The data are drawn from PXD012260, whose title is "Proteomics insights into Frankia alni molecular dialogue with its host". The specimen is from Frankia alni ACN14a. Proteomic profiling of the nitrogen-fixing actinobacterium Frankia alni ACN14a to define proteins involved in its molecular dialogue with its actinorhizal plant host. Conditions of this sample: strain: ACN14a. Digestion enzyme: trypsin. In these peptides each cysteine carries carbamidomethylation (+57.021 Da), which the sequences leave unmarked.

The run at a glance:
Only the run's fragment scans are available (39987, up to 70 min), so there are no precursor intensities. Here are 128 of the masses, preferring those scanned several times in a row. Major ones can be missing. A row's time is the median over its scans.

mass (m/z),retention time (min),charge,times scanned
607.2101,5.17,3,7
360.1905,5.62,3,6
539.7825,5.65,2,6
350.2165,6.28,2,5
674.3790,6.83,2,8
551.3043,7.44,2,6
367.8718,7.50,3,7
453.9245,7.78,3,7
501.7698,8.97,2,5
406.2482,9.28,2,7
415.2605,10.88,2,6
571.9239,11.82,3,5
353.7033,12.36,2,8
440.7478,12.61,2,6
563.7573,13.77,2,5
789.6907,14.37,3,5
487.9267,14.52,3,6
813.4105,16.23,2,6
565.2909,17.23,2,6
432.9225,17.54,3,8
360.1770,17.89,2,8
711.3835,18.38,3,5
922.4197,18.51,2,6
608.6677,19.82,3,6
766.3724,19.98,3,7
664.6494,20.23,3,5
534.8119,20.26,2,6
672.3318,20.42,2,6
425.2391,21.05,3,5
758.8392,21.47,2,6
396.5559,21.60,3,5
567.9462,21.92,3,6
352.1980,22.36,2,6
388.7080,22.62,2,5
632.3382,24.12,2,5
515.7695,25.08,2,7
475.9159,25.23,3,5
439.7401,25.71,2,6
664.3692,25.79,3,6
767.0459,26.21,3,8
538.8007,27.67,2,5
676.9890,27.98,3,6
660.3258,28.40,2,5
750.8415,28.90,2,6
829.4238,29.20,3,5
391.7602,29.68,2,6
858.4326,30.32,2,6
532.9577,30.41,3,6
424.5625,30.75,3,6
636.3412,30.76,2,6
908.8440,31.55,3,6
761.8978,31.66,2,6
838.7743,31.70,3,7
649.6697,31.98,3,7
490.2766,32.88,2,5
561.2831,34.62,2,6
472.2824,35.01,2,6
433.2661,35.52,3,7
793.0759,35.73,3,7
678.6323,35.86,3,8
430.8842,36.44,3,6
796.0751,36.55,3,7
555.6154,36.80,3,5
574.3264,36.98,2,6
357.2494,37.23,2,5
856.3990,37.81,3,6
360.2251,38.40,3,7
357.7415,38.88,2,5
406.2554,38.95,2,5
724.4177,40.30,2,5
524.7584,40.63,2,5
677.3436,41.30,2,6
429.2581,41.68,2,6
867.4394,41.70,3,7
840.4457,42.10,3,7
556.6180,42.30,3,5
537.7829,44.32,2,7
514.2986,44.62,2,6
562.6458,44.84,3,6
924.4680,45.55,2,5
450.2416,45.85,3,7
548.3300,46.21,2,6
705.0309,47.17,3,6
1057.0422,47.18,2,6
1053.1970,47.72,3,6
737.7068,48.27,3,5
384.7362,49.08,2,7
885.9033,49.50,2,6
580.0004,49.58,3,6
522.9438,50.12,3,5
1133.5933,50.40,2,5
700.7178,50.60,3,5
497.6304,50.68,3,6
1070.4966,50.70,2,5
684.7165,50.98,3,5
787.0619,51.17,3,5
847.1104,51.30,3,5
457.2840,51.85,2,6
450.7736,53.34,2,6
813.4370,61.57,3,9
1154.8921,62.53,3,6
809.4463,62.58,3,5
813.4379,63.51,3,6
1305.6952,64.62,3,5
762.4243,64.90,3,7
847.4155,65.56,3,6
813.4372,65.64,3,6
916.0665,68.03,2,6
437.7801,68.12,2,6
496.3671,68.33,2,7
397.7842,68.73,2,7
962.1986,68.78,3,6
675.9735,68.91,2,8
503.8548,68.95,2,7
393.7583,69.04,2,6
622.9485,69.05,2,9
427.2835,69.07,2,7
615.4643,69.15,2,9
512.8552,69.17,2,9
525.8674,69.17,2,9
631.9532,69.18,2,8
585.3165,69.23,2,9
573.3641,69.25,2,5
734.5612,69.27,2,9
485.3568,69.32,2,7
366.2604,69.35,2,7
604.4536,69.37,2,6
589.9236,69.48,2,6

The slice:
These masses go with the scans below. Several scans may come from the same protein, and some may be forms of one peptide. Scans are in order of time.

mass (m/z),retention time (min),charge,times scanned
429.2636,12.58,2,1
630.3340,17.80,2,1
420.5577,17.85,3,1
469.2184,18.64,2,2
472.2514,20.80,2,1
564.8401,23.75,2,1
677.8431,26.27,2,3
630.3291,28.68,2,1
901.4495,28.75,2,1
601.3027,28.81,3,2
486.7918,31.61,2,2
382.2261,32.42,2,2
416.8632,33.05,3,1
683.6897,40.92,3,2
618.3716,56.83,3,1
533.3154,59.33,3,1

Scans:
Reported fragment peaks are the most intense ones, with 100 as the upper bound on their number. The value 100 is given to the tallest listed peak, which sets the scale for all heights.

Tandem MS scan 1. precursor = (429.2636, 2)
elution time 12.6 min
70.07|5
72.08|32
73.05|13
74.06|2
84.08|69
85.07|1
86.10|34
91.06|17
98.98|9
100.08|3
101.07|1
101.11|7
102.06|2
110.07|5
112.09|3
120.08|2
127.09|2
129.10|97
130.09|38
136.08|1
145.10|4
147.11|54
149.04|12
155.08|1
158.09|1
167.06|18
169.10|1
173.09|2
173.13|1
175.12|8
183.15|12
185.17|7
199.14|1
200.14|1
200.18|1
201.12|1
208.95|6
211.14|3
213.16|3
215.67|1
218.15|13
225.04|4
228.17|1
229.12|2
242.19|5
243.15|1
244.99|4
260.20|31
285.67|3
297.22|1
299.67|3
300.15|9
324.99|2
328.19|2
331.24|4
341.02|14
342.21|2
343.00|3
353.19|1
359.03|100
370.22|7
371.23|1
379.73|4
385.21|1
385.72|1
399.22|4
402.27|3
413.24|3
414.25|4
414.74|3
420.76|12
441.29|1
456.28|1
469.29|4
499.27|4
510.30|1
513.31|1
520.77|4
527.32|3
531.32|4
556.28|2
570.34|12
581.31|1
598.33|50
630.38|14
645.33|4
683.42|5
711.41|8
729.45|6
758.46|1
What it could be:
  VNRVELK | confident
Peak annotations: 129.10 -> y1-18 | 84.08 -> K-17 immonium | 147.11 -> y1 | 598.33 -> b5 | 130.09 -> y1-17 | 86.10 -> L/I immonium | 72.08 -> V immonium | 260.20 -> y2 | 570.34 -> a5 | 711.41 -> b6 | 370.22 -> b3 | 101.11 -> K immonium | 683.42 -> a6 | 242.19 -> y2-18 | 379.73 -> y6^2+ | 469.29 -> b4 | 499.27 -> NRVE internal | 112.09 -> R-17 immonium | 299.67 -> b5^2+ | 102.06 -> E immonium | 581.31 -> b5-17 | 758.46 -> y6 | 441.29 -> a4 | 353.19 -> b3-17 | 371.23 -> y3-18
Further peaks fit a co-eluting peptide: KVVEAIAK, charge 2, m/z 429.28; its peaks: 218.15 -> y2 | 228.17 -> b2 | 331.24 -> y3 | 402.27 -> y4 | 456.28 -> b4 | 527.32 -> b5 | 531.32 -> y5 | 630.38 -> y6

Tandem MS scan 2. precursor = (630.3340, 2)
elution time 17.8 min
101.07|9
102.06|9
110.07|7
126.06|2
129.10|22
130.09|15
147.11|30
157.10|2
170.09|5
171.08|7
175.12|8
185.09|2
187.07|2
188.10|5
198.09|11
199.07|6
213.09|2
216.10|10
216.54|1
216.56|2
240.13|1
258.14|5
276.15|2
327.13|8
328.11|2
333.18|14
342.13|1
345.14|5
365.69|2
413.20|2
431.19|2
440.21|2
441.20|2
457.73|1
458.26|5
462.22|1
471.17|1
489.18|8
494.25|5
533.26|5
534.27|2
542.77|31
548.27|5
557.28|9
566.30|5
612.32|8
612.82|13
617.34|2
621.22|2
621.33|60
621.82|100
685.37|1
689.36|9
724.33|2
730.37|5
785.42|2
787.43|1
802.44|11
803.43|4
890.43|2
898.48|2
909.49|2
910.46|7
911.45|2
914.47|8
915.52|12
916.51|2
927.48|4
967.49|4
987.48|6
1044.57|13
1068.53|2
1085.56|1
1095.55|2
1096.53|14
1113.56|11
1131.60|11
What it could be:
  QSEILRAEGEK | confident
Peak annotations: 621.82 -> precursor-17^2+ | 621.33 -> precursor-18^2+ | 147.11 -> y1 | 129.10 -> y1-18 | 130.09 -> y1-17 | 333.18 -> y3 | 1096.53 -> b10-17 | 1044.57 -> y9 | 915.52 -> y8 | 802.44 -> y7 | 198.09 -> b2-18 | 1113.56 -> b10 | 1131.60 -> y10 | 216.10 -> b2 | 101.07 -> a1 | 102.06 -> E immonium | 557.28 -> b10^2+ | 689.36 -> y6 | 327.13 -> b3-18 | 910.46 -> b8-17 | 199.07 -> b2-17 | 548.27 -> b10-18^2+ | 345.14 -> b3 | 258.14 -> y2-18 | 566.30 -> y10^2+ | 188.10 -> a2 | 458.26 -> y8^2+ | 533.26 -> y5 | 927.48 -> b8 | 967.49 -> b9-17 | 1095.55 -> b10-18 | 441.20 -> b4-17 | 785.42 -> y7-17 | 440.21 -> b4-18 | 276.15 -> y2 | 909.49 -> b8-18 | 328.11 -> b3-17 | 187.07 -> EG internal | 1085.56 -> a10 | 462.22 -> y4

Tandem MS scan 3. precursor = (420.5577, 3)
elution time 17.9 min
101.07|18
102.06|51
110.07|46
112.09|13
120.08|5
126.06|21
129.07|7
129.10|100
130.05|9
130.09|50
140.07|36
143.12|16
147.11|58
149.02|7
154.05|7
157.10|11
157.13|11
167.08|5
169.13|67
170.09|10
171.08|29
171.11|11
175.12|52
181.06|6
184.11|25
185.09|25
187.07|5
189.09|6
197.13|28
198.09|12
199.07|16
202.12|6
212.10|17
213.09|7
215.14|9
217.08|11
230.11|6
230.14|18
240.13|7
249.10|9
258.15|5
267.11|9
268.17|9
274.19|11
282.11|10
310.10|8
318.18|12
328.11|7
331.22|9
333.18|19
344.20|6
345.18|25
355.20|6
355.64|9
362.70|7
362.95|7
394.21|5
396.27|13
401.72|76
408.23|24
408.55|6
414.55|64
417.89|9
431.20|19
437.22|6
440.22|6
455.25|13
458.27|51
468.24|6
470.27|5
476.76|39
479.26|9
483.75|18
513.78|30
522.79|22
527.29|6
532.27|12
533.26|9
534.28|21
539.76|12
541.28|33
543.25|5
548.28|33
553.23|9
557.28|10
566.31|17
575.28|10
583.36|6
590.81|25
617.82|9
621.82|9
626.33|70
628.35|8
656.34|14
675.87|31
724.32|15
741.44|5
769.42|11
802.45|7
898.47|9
The same neutral mass as scan 2, at another charge and at about the same time. Shared peaks include scan 2's b10^2+, y1, y3, y5, y7, y8^2+ and y10^2+.
What it could be:
  QSEILRAEGEK | confident
Peak annotations: 129.10 -> y1-18 | 401.72 -> y7^2+ | 414.55 -> precursor-18^3+ | 147.11 -> y1 | 102.06 -> E immonium | 458.27 -> y8^2+ | 130.09 -> y1-17 | 548.28 -> b10-18^2+ | 513.78 -> y9-18^2+ | 345.18 -> y6^2+ | 522.79 -> y9^2+ | 333.18 -> y3 | 483.75 -> b9-18^2+ | 101.07 -> a1 | 566.31 -> y10^2+ | 199.07 -> b2-17 | 112.09 -> R-17 immonium | 455.25 -> b8-18^2+ | 198.09 -> b2-18 | 557.28 -> b10^2+ | 533.26 -> y5 | 802.45 -> y7 | 328.11 -> b3-17 | 440.22 -> b4-18 | 355.20 -> b6-18^2+ | 258.15 -> y2-18 | 470.27 -> LRAE internal

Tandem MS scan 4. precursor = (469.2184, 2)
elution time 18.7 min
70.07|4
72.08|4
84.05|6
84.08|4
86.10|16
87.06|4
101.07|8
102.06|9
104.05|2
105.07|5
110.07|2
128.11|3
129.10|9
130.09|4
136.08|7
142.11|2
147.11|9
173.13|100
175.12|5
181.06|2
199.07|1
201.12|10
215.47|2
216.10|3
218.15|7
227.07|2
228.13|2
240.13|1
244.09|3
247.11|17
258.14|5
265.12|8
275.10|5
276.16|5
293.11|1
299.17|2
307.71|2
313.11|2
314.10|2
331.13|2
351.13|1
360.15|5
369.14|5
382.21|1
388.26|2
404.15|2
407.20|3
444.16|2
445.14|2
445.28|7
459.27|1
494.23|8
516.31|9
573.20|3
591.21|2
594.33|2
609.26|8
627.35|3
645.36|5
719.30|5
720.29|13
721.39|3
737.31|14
What it could be:
  SIQDSMEK | confident
Peak annotations: 173.13 -> a2 | 86.10 -> L/I immonium | 737.31 -> y6 | 720.29 -> y6-17 | 201.12 -> b2 | 129.10 -> y1-18 | 102.06 -> E immonium | 147.11 -> y1 | 101.07 -> Q immonium | 609.26 -> y5 | 494.23 -> y4 | 84.05 -> E-18 immonium | 719.30 -> y6-18 | 276.16 -> y2 | 258.14 -> y2-18 | 360.15 -> y6-18^2+ | 130.09 -> y1-17 | 84.08 -> K-17 immonium | 216.10 -> QD-28 internal | 407.20 -> y3 | 244.09 -> QD internal | 313.11 -> QDS-18 internal | 331.13 -> QDS internal | 104.05 -> M immonium

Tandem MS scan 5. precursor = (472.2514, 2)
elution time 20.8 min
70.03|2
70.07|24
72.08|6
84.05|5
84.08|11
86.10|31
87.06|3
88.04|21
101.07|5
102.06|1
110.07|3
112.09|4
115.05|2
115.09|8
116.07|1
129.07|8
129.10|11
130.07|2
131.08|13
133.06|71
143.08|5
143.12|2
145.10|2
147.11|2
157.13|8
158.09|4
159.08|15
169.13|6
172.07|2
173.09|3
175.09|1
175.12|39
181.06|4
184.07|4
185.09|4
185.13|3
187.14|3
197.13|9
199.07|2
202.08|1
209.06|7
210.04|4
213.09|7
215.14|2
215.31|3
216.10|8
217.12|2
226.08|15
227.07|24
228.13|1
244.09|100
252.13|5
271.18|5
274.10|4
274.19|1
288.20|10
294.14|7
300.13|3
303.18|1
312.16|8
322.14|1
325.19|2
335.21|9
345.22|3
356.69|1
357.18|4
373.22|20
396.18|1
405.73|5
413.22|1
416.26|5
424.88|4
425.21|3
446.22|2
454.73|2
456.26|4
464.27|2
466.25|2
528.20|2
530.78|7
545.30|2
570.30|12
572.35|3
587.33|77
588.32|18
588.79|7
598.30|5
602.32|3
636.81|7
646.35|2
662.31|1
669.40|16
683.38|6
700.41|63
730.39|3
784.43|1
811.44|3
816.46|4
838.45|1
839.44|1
What it could be:
  DQINGQLR | confident
Peak annotations: 244.09 -> b2 | 587.33 -> y5 | 700.41 -> y6 | 175.12 -> y1 | 86.10 -> L/I immonium | 227.07 -> b2-17 | 88.04 -> a1 | 226.08 -> b2-18 | 570.30 -> y5-17 | 288.20 -> y2 | 216.10 -> a2 | 683.38 -> y6-17 | 84.05 -> Q-17 immonium | 101.07 -> Q immonium | 271.18 -> y2-17 | 416.26 -> y3 | 357.18 -> b3 | 158.09 -> y1-17 | 112.09 -> R-17 immonium | 456.26 -> y4-17 | 811.44 -> y7-17 | 87.06 -> N immonium | 300.13 -> NGQ internal | 172.07 -> NG internal | 228.13 -> IN internal | 413.22 -> QING internal
Further peaks fit a co-eluting peptide: SADPVQAVR, charge 2, m/z 471.75; its peaks: 159.08 -> b2 | 274.10 -> b3 | 274.19 -> y2 | 345.22 -> y3 | 572.35 -> y5 | 669.40 -> y6

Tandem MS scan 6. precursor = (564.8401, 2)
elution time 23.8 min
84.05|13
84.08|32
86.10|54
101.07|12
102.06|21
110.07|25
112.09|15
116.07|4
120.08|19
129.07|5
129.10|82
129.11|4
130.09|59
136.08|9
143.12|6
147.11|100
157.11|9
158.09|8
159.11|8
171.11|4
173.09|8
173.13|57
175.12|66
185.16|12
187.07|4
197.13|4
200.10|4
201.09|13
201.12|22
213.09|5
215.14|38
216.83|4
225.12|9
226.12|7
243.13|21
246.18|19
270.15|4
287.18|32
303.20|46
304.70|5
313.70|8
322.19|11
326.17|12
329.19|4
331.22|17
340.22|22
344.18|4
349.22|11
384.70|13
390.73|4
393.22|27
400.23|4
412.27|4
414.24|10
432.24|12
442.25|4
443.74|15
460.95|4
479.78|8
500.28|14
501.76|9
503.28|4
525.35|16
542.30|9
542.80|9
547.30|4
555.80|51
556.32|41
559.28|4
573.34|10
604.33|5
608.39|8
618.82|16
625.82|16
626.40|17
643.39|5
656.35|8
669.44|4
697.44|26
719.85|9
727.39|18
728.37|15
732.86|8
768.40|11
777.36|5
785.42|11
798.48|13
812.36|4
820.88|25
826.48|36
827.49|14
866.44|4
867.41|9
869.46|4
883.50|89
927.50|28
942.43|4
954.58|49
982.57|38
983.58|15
What it could be:
  RAAILTAEGVK | confident
Peak annotations: 147.11 -> y1 | 883.50 -> b9 | 129.10 -> y1-18 | 130.09 -> y1-17 | 86.10 -> L/I immonium | 954.58 -> y10-18 | 303.20 -> y3 | 556.32 -> precursor-17^2+ | 982.57 -> b10 | 826.48 -> b8 | 84.08 -> K-17 immonium | 697.44 -> b7 | 340.22 -> b7-18^2+ | 102.06 -> E immonium | 246.18 -> y2 | 626.40 -> b6 | 525.35 -> b5 | 112.09 -> R-17 immonium | 798.48 -> a8 | 84.05 -> E-18 immonium | 432.24 -> y4 | 349.22 -> b7^2+ | 414.24 -> y4-18 | 608.39 -> b6-18 | 313.70 -> b6^2+ | 604.33 -> y6 | 304.70 -> b6-18^2+ | 669.44 -> a7 | 503.28 -> y5 | 412.27 -> b4 | 129.11 -> a1 | 442.25 -> b9^2+
Further peaks fit a co-eluting peptide: TVSLAQQAGPR, charge 2, m/z 564.31; its peaks: 175.12 -> y1 | 201.12 -> b2 | 329.19 -> y3 | 400.23 -> y4 | 656.35 -> y6 | 727.39 -> y7 | 927.50 -> y9

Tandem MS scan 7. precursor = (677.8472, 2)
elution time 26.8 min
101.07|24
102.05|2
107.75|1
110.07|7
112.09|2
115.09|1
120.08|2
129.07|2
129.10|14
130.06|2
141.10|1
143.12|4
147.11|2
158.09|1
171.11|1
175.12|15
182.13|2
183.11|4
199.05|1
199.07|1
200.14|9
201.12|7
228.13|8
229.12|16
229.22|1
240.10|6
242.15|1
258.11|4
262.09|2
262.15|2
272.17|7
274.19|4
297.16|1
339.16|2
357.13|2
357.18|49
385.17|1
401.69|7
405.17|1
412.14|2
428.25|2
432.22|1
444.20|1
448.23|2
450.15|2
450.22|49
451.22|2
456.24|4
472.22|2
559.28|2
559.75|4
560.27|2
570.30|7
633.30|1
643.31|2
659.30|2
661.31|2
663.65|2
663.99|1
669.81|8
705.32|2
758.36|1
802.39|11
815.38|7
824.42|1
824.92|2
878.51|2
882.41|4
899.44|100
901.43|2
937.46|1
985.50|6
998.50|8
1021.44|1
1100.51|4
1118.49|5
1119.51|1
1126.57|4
What it could be:
  VEQVPPQEMAAR | probable
Peak annotations: 899.44 -> y8 | 357.18 -> b3 | 450.22 -> y8^2+ | 101.07 -> Q immonium | 229.12 -> b2 | 175.12 -> y1 | 802.39 -> y7 | 200.14 -> QV-28 internal | 998.50 -> y9 | 228.13 -> QV internal | 201.12 -> a2 | 401.69 -> y7^2+ | 240.10 -> EQ-18 internal | 258.11 -> EQ internal | 882.41 -> y8-17 | 1126.57 -> y10 | 456.24 -> b4 | 428.25 -> a4 | 339.16 -> b3-18 | 705.32 -> y6 | 448.23 -> y4 | 112.09 -> R-17 immonium | 102.05 -> E immonium | 158.09 -> y1-17
Further peaks fit a co-eluting peptide: QQDGLGGMPPGGSR, charge 2, m/z 678.82; its peaks: 262.15 -> y2 | 570.30 -> y6 | 758.36 -> y8 | 815.38 -> y9 | 1100.51 -> y12

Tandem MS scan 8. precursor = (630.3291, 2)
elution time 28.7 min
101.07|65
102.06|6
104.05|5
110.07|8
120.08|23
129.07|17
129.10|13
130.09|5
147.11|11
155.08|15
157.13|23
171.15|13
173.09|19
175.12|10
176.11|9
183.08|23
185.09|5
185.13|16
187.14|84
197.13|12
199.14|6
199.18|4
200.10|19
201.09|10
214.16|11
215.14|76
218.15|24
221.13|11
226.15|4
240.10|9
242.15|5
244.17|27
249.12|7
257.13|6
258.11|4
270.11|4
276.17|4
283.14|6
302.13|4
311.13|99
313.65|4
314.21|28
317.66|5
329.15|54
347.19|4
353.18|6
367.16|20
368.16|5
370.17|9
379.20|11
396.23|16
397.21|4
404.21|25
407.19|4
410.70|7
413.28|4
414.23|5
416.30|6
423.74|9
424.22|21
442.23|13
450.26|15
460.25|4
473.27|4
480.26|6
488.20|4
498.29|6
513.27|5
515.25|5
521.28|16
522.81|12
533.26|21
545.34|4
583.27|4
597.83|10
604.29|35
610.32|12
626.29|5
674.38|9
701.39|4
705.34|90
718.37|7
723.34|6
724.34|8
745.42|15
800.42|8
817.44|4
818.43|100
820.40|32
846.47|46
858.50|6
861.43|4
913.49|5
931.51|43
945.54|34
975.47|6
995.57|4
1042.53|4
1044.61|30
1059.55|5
What it could be:
  EAQILTAEGEAK | confident
Peak annotations: 818.43 -> y8 | 311.13 -> b3-18 | 705.34 -> y7 | 187.14 -> LT-28 internal | 215.14 -> LT internal | 101.07 -> Q immonium | 329.15 -> b3 | 931.51 -> y9 | 604.29 -> y6 | 404.21 -> y4 | 218.15 -> y2 | 183.08 -> b2-18 | 424.22 -> b4-18 | 533.26 -> y5 | 173.09 -> a2 | 200.10 -> AQ internal | 521.28 -> y10-18^2+ | 129.10 -> y1-18 | 442.23 -> b4 | 197.13 -> LT-18 internal | 147.11 -> y1 | 214.16 -> QI-28 internal | 201.09 -> b2 | 240.10 -> AEG-18 internal | 800.42 -> y8-18 | 353.18 -> y7^2+ | 102.06 -> a1 | 130.09 -> y1-17 | 515.25 -> y5-18 | 242.15 -> QI internal | 414.23 -> a4 | 347.19 -> y3 | 1042.53 -> y10-17 | 302.13 -> TAE internal | 258.11 -> AEG internal
Further peaks fit a co-eluting peptide: IAVNCAGIGNAAK, charge 2, m/z 629.83; its peaks: 185.13 -> b2 | 460.25 -> y5 | 701.39 -> y8 | 861.43 -> y9 | 975.47 -> y10

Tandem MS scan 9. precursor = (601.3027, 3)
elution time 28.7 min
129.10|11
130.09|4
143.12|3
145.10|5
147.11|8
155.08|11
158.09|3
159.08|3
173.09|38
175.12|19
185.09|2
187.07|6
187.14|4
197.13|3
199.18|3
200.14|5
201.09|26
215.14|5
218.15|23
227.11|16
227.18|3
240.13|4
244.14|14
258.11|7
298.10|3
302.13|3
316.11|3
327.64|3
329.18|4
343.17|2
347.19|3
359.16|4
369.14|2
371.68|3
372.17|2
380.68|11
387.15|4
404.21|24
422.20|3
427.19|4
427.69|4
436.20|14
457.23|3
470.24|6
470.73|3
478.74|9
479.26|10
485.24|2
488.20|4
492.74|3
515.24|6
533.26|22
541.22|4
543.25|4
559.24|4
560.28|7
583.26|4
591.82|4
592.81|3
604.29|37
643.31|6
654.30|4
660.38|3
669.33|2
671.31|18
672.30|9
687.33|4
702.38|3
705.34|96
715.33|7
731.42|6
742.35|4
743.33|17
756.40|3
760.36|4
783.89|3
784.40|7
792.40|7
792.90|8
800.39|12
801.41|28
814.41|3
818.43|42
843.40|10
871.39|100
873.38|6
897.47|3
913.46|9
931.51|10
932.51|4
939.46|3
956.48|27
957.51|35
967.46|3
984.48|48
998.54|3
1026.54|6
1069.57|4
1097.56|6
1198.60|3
Relative to scan 8, this peptide measures about 542.24 Da heavier. Shared peaks include that scan's y2, y3, y4, y5, y6, y7, y8 and y9. Moved by the same mass: scan 8's b2 to 743.33 (b7 here), b3 to 871.39 (b8 here), b4 to 984.48 (b9 here).
What it could be:
  AEGEREAQILTAEGEAK | confident
Peak annotations: 871.39 -> b8 | 705.34 -> y7 | 984.48 -> b9 | 818.43 -> y8 | 173.09 -> a2 | 604.29 -> y6 | 801.41 -> y15^2+ | 956.48 -> a9 | 201.09 -> b2 | 404.21 -> y4 | 218.15 -> y2 | 533.26 -> y5 | 743.33 -> b7 | 436.20 -> b8^2+ | 129.10 -> y1-18 | 931.51 -> y9 | 843.40 -> a8 | 792.90 -> y15-17^2+ | 147.11 -> y1 | 258.11 -> b3 | 792.40 -> y15-18^2+ | 715.33 -> a7 | 1097.56 -> b10 | 187.07 -> EG internal | 515.24 -> y5-18 | 215.14 -> LT internal | 200.14 -> y2-18 | 329.18 -> y3-18 | 543.25 -> b5 | 687.33 -> y7-18 | 130.09 -> y1-17 | 427.69 -> b8-17^2+ | 427.19 -> b8-18^2+ | 387.15 -> b4 | 187.14 -> LT-28 internal | 359.16 -> a4 | 1069.57 -> a10 | 298.10 -> EGE-18 internal | 492.74 -> b9^2+ | 199.18 -> IL-28 internal | 316.11 -> EGE internal | 227.18 -> IL internal | 347.19 -> y3 | 327.64 -> b6-18^2+ | 159.08 -> EG-28 internal | 302.13 -> TAE internal | 1198.60 -> b11 | 197.13 -> LT-18 internal | 369.14 -> b4-18 | 485.24 -> REAQ internal | 372.17 -> b7^2+ | 343.17 -> GER internal
Further peaks fit a co-eluting peptide: SRPEAGAMLLR, charge 2, m/z 600.83; its peaks: 175.12 -> y1 | 244.14 -> b2 | 669.33 -> b7 | 731.42 -> y7 | 913.46 -> b9 | 1026.54 -> b10

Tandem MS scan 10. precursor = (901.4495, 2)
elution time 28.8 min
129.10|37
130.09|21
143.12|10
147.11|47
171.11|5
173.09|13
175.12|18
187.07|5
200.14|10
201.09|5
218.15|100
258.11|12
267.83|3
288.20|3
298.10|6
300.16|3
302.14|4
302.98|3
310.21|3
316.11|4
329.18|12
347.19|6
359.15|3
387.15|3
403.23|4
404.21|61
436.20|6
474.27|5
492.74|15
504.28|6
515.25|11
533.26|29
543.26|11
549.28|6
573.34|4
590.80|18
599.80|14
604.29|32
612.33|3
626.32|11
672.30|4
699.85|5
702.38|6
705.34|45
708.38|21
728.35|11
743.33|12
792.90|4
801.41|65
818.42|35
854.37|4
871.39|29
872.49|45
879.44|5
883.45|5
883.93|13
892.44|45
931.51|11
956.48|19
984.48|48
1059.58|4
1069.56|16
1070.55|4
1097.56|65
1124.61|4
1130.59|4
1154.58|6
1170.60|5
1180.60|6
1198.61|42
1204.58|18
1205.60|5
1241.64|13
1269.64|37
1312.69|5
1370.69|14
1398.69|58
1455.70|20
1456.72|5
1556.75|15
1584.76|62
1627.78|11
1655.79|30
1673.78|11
The same neutral mass as scan 9, in a different charge state and at about the same time. Recurring here: that scan's y3, y4, y5, y6, y7, y8, y9 and y15^2+.
What it could be:
  AEGEREAQILTAEGEAK | confident
Peak annotations: 218.15 -> y2 | 801.41 -> y15^2+ | 1097.56 -> b10 | 1584.76 -> b15 | 404.21 -> y4 | 1398.69 -> b13 | 984.48 -> b9 | 147.11 -> y1 | 892.44 -> precursor-18^2+ | 705.34 -> y7 | 1198.61 -> b11 | 1269.64 -> b12 | 129.10 -> y1-18 | 818.42 -> y8 | 604.29 -> y6 | 1655.79 -> b16 | 533.26 -> y5 | 871.39 -> b8 | 130.09 -> y1-17 | 708.38 -> y13^2+ | 1455.70 -> b14 | 956.48 -> a9 | 590.80 -> b11-18^2+ | 1069.56 -> a10 | 1556.75 -> a15 | 492.74 -> b9^2+ | 1370.69 -> a13 | 599.80 -> b11^2+ | 173.09 -> a2 | 1241.64 -> y12-18 | 329.18 -> y3-18 | 258.11 -> b3 | 743.33 -> b7 | 626.32 -> b12-18^2+ | 543.26 -> b5 | 515.25 -> y5-18 | 728.35 -> b14^2+ | 931.51 -> y9 | 200.14 -> y2-18 | 549.28 -> b10^2+ | 347.19 -> y3 | 298.10 -> EGE-18 internal | 1180.60 -> b11-18 | 436.20 -> b8^2+ | 699.85 -> b13^2+ | 1170.60 -> a11 | 201.09 -> b2 | 187.07 -> EG internal | 792.90 -> y15-17^2+ | 316.11 -> EGE internal | 1130.59 -> y11 | 672.30 -> b6 | 302.14 -> TAE internal | 854.37 -> b8-17 | 1059.58 -> y10 | 387.15 -> b4

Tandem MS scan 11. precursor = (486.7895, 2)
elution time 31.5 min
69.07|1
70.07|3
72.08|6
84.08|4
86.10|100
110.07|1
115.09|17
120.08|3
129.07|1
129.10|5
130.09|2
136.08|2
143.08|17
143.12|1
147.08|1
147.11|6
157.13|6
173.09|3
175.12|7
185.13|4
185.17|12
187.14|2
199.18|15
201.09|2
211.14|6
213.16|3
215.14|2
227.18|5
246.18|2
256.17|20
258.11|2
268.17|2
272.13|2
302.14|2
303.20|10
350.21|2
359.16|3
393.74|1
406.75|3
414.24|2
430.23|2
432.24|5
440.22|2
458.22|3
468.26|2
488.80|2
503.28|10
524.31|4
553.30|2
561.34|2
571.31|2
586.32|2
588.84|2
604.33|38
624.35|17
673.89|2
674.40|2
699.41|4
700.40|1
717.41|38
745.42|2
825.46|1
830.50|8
Compared with scan 6, the neutral mass is about 156.10 Da lighter. Recurring here: scan 6's y1, y2, y3, y4, y5 and y6. Shifted by that mass: that scan's b4 to 256.17 (b3 here).
What it could be:
  AAILTAEGVK | confident
Peak annotations: 86.10 -> L/I immonium | 604.33 -> y6 | 717.41 -> y7 | 256.17 -> b3 | 115.09 -> a2 | 143.08 -> b2 | 199.18 -> IL-28 internal | 303.20 -> y3 | 503.28 -> y5 | 830.50 -> y8 | 157.13 -> AI-28 internal | 147.11 -> y1 | 72.08 -> V immonium | 227.18 -> IL internal | 432.24 -> y4 | 129.10 -> y1-18 | 699.41 -> y7-18 | 84.08 -> K-17 immonium | 185.13 -> AI internal | 406.75 -> y8-18^2+ | 173.09 -> TA internal | 359.16 -> TAEG internal | 246.18 -> y2 | 130.09 -> y1-17 | 414.24 -> y4-18 | 350.21 -> y7-18^2+ | 201.09 -> AE internal | 586.32 -> y6-18 | 302.14 -> TAE internal | 187.14 -> LT-28 internal | 215.14 -> LT internal | 258.11 -> AEG internal

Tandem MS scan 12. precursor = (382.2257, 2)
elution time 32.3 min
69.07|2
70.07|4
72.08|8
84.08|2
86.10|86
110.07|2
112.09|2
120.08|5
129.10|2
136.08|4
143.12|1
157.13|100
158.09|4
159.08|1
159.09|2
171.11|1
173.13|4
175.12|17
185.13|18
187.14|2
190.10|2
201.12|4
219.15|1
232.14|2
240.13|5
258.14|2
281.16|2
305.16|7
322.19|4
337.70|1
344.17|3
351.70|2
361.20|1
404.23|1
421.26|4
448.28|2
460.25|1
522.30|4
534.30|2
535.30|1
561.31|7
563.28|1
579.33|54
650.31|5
What it could be:
  AIGTVFR | confident
Peak annotations: 157.13 -> a2 | 86.10 -> L/I immonium | 579.33 -> y5 | 185.13 -> b2 | 175.12 -> y1 | 72.08 -> V immonium | 305.16 -> y2-17 | 561.31 -> y5-18 | 240.13 -> GTV-18 internal | 120.08 -> F immonium | 201.12 -> TV internal | 173.13 -> TV-28 internal | 421.26 -> y3 | 158.09 -> y1-17 | 522.30 -> y4 | 322.19 -> y2 | 281.16 -> y5-18^2+ | 258.14 -> GTV internal | 112.09 -> R-17 immonium | 337.70 -> y6-18^2+ | 159.08 -> GT internal | 404.23 -> y3-17 | 143.12 -> IG-28 internal | 171.11 -> IG internal

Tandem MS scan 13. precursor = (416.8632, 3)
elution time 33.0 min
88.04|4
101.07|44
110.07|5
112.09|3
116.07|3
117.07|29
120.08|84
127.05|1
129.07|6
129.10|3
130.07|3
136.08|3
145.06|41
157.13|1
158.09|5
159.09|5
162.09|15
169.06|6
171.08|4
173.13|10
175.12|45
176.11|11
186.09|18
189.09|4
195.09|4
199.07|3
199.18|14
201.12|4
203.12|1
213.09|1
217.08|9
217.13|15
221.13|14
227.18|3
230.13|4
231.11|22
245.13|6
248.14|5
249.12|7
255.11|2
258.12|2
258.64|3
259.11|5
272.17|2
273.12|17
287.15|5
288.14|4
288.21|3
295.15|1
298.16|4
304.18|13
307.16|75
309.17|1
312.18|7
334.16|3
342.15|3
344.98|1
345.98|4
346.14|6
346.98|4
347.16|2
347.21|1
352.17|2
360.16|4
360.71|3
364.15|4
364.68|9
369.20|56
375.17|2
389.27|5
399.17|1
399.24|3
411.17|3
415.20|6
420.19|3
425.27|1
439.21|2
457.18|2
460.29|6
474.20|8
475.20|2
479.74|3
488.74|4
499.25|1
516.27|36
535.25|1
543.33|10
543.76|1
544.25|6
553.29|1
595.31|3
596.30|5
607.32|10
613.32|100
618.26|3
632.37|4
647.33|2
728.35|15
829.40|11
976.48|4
What it could be:
  SGQFTDPFGHR | confident
Peak annotations: 613.32 -> y5 | 120.08 -> F immonium | 307.16 -> y5^2+ | 369.20 -> y3 | 175.12 -> y1 | 101.07 -> Q immonium | 145.06 -> b2 | 516.27 -> y4 | 117.07 -> a2 | 231.11 -> FT-18 internal | 186.09 -> GQ internal | 273.12 -> b3 | 728.35 -> y6 | 217.13 -> PF-28 internal | 221.13 -> FT-28 internal | 829.40 -> y7 | 364.68 -> y6^2+ | 217.08 -> TD internal | 312.18 -> y2 | 249.12 -> FT internal | 245.13 -> PF internal | 346.14 -> FTD-18 internal | 415.20 -> y7^2+ | 544.25 -> y9-17^2+ | 110.07 -> H immonium | 158.09 -> y1-17 | 596.30 -> y5-17 | 195.09 -> GH internal | 88.04 -> D immonium | 488.74 -> y8^2+ | 360.16 -> DPF internal | 364.15 -> FTD internal | 189.09 -> TD-28 internal | 199.07 -> TD-18 internal | 258.64 -> y4^2+ | 479.74 -> y8-18^2+ | 112.09 -> R-17 immonium | 618.26 -> b6-18 | 352.17 -> y3-17 | 255.11 -> b3-18 | 439.21 -> PFGH internal | 127.05 -> b2-18 | 499.25 -> y4-17 | 213.09 -> DP internal | 543.76 -> y9-18^2+ | 295.15 -> y2-17

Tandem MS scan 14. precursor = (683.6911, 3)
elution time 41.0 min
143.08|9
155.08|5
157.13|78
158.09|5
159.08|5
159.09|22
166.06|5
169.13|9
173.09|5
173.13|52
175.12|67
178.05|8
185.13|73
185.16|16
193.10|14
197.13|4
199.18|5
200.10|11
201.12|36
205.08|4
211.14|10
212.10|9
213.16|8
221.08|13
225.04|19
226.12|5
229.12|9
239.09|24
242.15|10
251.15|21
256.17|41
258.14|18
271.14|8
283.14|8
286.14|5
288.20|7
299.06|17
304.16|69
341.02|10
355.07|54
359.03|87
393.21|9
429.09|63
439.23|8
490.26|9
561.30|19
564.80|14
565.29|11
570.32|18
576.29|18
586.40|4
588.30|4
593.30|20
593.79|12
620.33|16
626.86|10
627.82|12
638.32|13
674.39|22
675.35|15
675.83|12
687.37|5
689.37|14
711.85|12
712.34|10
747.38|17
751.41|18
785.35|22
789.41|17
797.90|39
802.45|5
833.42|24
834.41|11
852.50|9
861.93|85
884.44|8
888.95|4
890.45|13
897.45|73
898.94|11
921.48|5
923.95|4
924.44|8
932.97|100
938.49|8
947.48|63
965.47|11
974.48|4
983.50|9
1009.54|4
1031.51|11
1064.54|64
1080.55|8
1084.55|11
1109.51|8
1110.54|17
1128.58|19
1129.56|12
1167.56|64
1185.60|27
What it could be:
  ALAAGATAVRPVADQFYGDR | confident
Peak annotations: 932.97 -> y18^2+ | 861.93 -> y16^2+ | 157.13 -> a2 | 897.45 -> y17^2+ | 185.13 -> b2 | 175.12 -> y1 | 256.17 -> b3 | 797.90 -> y14^2+ | 833.42 -> y15^2+ | 785.35 -> y6 | 747.38 -> y13^2+ | 200.10 -> AAG internal | 158.09 -> y1-17 | 286.14 -> VAD internal

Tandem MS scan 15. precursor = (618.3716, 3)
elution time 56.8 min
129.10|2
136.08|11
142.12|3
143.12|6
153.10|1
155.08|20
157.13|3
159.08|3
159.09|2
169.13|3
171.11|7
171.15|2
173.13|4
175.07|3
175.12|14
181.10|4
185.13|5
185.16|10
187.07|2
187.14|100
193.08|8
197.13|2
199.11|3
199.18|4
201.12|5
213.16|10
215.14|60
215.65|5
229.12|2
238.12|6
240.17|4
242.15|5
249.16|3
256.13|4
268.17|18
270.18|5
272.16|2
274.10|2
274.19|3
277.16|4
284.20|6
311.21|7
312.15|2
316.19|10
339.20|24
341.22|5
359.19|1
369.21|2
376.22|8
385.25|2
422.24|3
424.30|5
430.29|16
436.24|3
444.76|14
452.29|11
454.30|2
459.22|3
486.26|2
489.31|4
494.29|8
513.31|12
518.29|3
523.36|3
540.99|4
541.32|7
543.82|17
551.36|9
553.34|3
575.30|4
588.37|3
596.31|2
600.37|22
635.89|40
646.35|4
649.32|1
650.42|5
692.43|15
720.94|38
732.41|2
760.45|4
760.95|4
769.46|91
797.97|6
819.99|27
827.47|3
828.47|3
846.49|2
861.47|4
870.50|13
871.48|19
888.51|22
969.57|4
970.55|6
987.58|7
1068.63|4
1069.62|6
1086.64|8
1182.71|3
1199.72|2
What it could be:
  TLTPGLAIVVPFVDRVR | confident
Peak annotations: 187.14 -> a2 | 769.46 -> y14^2+ | 215.14 -> b2 | 635.89 -> y11^2+ | 720.94 -> y13^2+ | 819.99 -> y15^2+ | 339.20 -> PGLA internal | 888.51 -> y7 | 600.37 -> y10^2+ | 155.08 -> PG internal | 871.48 -> y7-17 | 268.17 -> PGL internal | 543.82 -> y9^2+ | 430.29 -> y3 | 692.43 -> y12^2+ | 444.76 -> y7^2+ | 175.12 -> y1 | 870.50 -> y7-18 | 513.31 -> y14^3+ | 452.29 -> PGLAI internal | 316.19 -> b3 | 551.36 -> PGLAIV internal | 1086.64 -> y9 | 494.29 -> y8^2+ | 987.58 -> y8 | 171.11 -> GL internal | 143.12 -> GL-28 internal | 284.20 -> AIV internal | 1069.62 -> y9-17 | 238.12 -> TPG-18 internal | 970.55 -> y8-17 | 242.15 -> GLA internal | 185.13 -> LA internal | 215.65 -> y3^2+ | 969.57 -> y8-18 | 256.13 -> TPG internal | 1068.63 -> y9-18 | 181.10 -> TP-18 internal | 760.95 -> y14-17^2+ | 760.45 -> y14-18^2+ | 199.11 -> TP internal | 436.24 -> y7-17^2+ | 157.13 -> LA-28 internal | 274.19 -> y2 | 459.22 -> PFVD internal | 369.21 -> LTPG internal | 1199.72 -> y10 | 197.13 -> b2-18
Further peaks fit a co-eluting peptide: VIYLVTGDIASS, charge 2, m/z 619.34; its peaks: 193.08 -> y2 | 213.16 -> b2 | 376.22 -> b3 | 489.31 -> b4 | 588.37 -> b5 | 861.47 -> b8

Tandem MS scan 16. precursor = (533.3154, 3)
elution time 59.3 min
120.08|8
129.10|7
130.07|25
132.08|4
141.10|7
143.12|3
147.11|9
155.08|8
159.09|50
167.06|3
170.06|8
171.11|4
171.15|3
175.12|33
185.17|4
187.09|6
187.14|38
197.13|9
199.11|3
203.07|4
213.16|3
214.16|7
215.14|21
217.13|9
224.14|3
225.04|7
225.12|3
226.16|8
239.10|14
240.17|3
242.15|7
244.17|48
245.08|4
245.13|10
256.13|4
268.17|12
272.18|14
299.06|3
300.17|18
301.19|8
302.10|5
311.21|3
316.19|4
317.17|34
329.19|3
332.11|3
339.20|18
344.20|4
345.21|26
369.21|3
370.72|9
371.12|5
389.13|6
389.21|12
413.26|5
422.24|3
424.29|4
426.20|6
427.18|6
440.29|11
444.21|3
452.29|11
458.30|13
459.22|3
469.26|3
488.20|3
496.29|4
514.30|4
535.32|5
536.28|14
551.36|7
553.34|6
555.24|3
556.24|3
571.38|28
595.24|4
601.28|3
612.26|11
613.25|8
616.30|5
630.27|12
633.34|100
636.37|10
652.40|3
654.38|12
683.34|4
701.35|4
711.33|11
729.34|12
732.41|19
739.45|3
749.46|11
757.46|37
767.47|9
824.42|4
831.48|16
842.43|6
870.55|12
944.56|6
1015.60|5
Against scan 15, the neutral mass is about 255.17 Da lighter. The peaks in common include scan 15's b2, b3 and y1. Shifted by that mass, divided by the ion's charge: scan 15's y7 to 633.34 (y5 here), y7^2+ to 317.17 (y5^2+ here), y8 to 732.41 (y6 here), y9 to 831.48 (y7 here), y10 to 944.56 (y8 here).
What it could be:
  TLTPGLAIVVPFVDR | confident
Peak annotations: 633.34 -> y5 | 187.14 -> a2 | 317.17 -> y5^2+ | 175.12 -> y1 | 215.14 -> b2 | 732.41 -> y6 | 339.20 -> PGLA internal | 831.48 -> y7 | 536.28 -> y4 | 268.17 -> PGL internal | 654.38 -> b7 | 389.21 -> y3 | 749.46 -> b8-18 | 452.29 -> PGLAI internal | 636.37 -> b7-18 | 767.47 -> b8 | 197.13 -> b2-18 | 120.08 -> F immonium | 551.36 -> PGLAIV internal | 944.56 -> y8 | 1015.60 -> y9 | 616.30 -> y5-17 | 344.20 -> VPF internal | 316.19 -> b3 | 256.13 -> TPG internal | 369.21 -> LTPG internal | 459.22 -> PFVD internal
Further peaks fit a co-eluting peptide: QLSDEGVIWLLTPK, charge 3, m/z 533.63; its peaks: 147.11 -> y1 | 242.15 -> b2 | 244.17 -> y2 | 345.21 -> y3 | 444.21 -> b4 | 458.30 -> y4 | 571.38 -> y5 | 630.27 -> b6 | 729.34 -> b7 | 757.46 -> y6 | 842.43 -> b8 | 870.55 -> y7

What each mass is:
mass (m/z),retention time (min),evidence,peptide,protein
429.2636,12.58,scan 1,VNRVELK,Band 7 domain-containing protein (Q0RNW7)
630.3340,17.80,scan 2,QSEILRAEGEK,Band 7 domain-containing protein (Q0RNW7)
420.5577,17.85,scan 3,QSEILRAEGEK,Band 7 domain-containing protein (Q0RNW7)
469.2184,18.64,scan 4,SIQDSMEK,Band 7 domain-containing protein (Q0RNW7)
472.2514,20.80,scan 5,DQINGQLR,Band 7 domain-containing protein (Q0RNW7)
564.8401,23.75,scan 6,RAAILTAEGVK,Band 7 domain-containing protein (Q0RNW7)
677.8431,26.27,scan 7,VEQVPPQEMAAR,Conserved protein glyoxalase and dihydroxybiphenyl dioxygenase domain (Q0RQD0)
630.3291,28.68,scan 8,EAQILTAEGEAK,Band 7 domain-containing protein (Q0RNW7)
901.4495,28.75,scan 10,AEGEREAQILTAEGEAK,Band 7 domain-containing protein (Q0RNW7)
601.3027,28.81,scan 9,AEGEREAQILTAEGEAK,Band 7 domain-containing protein (Q0RNW7)
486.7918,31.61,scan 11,AAILTAEGVK,Band 7 domain-containing protein (Q0RNW7)
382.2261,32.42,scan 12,AIGTVFR,Band 7 domain-containing protein (Q0RNW7)
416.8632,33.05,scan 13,SGQFTDPFGHR,Conserved protein glyoxalase and dihydroxybiphenyl dioxygenase domain (Q0RQD0)
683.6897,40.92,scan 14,ALAAGATAVRPVADQFYGDR,Conserved protein glyoxalase and dihydroxybiphenyl dioxygenase domain (Q0RQD0)
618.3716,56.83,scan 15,TLTPGLAIVVPFVDRVR,Band 7 domain-containing protein (Q0RNW7)
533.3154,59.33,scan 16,TLTPGLAIVVPFVDR,Band 7 domain-containing protein (Q0RNW7)

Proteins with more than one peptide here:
- Scans 1, 2, 3, 4, 5, 6, 8, 9, 10, 11, 12, 15 and 16: 11 peptides of Band 7 domain-containing protein (FRAAL2120, Q0RNW7). These scans cover residues 42-58, 135-142, 156-162, 169-176, 185-206 and 213-236 of its 320 residues.
- Scans 7, 13 and 14: 3 peptides of Conserved protein glyoxalase and dihydroxybiphenyl dioxygenase domain (FRAAL1590, Q0RQD0). These scans cover residues 99-129 and 136-147 of its 154 residues.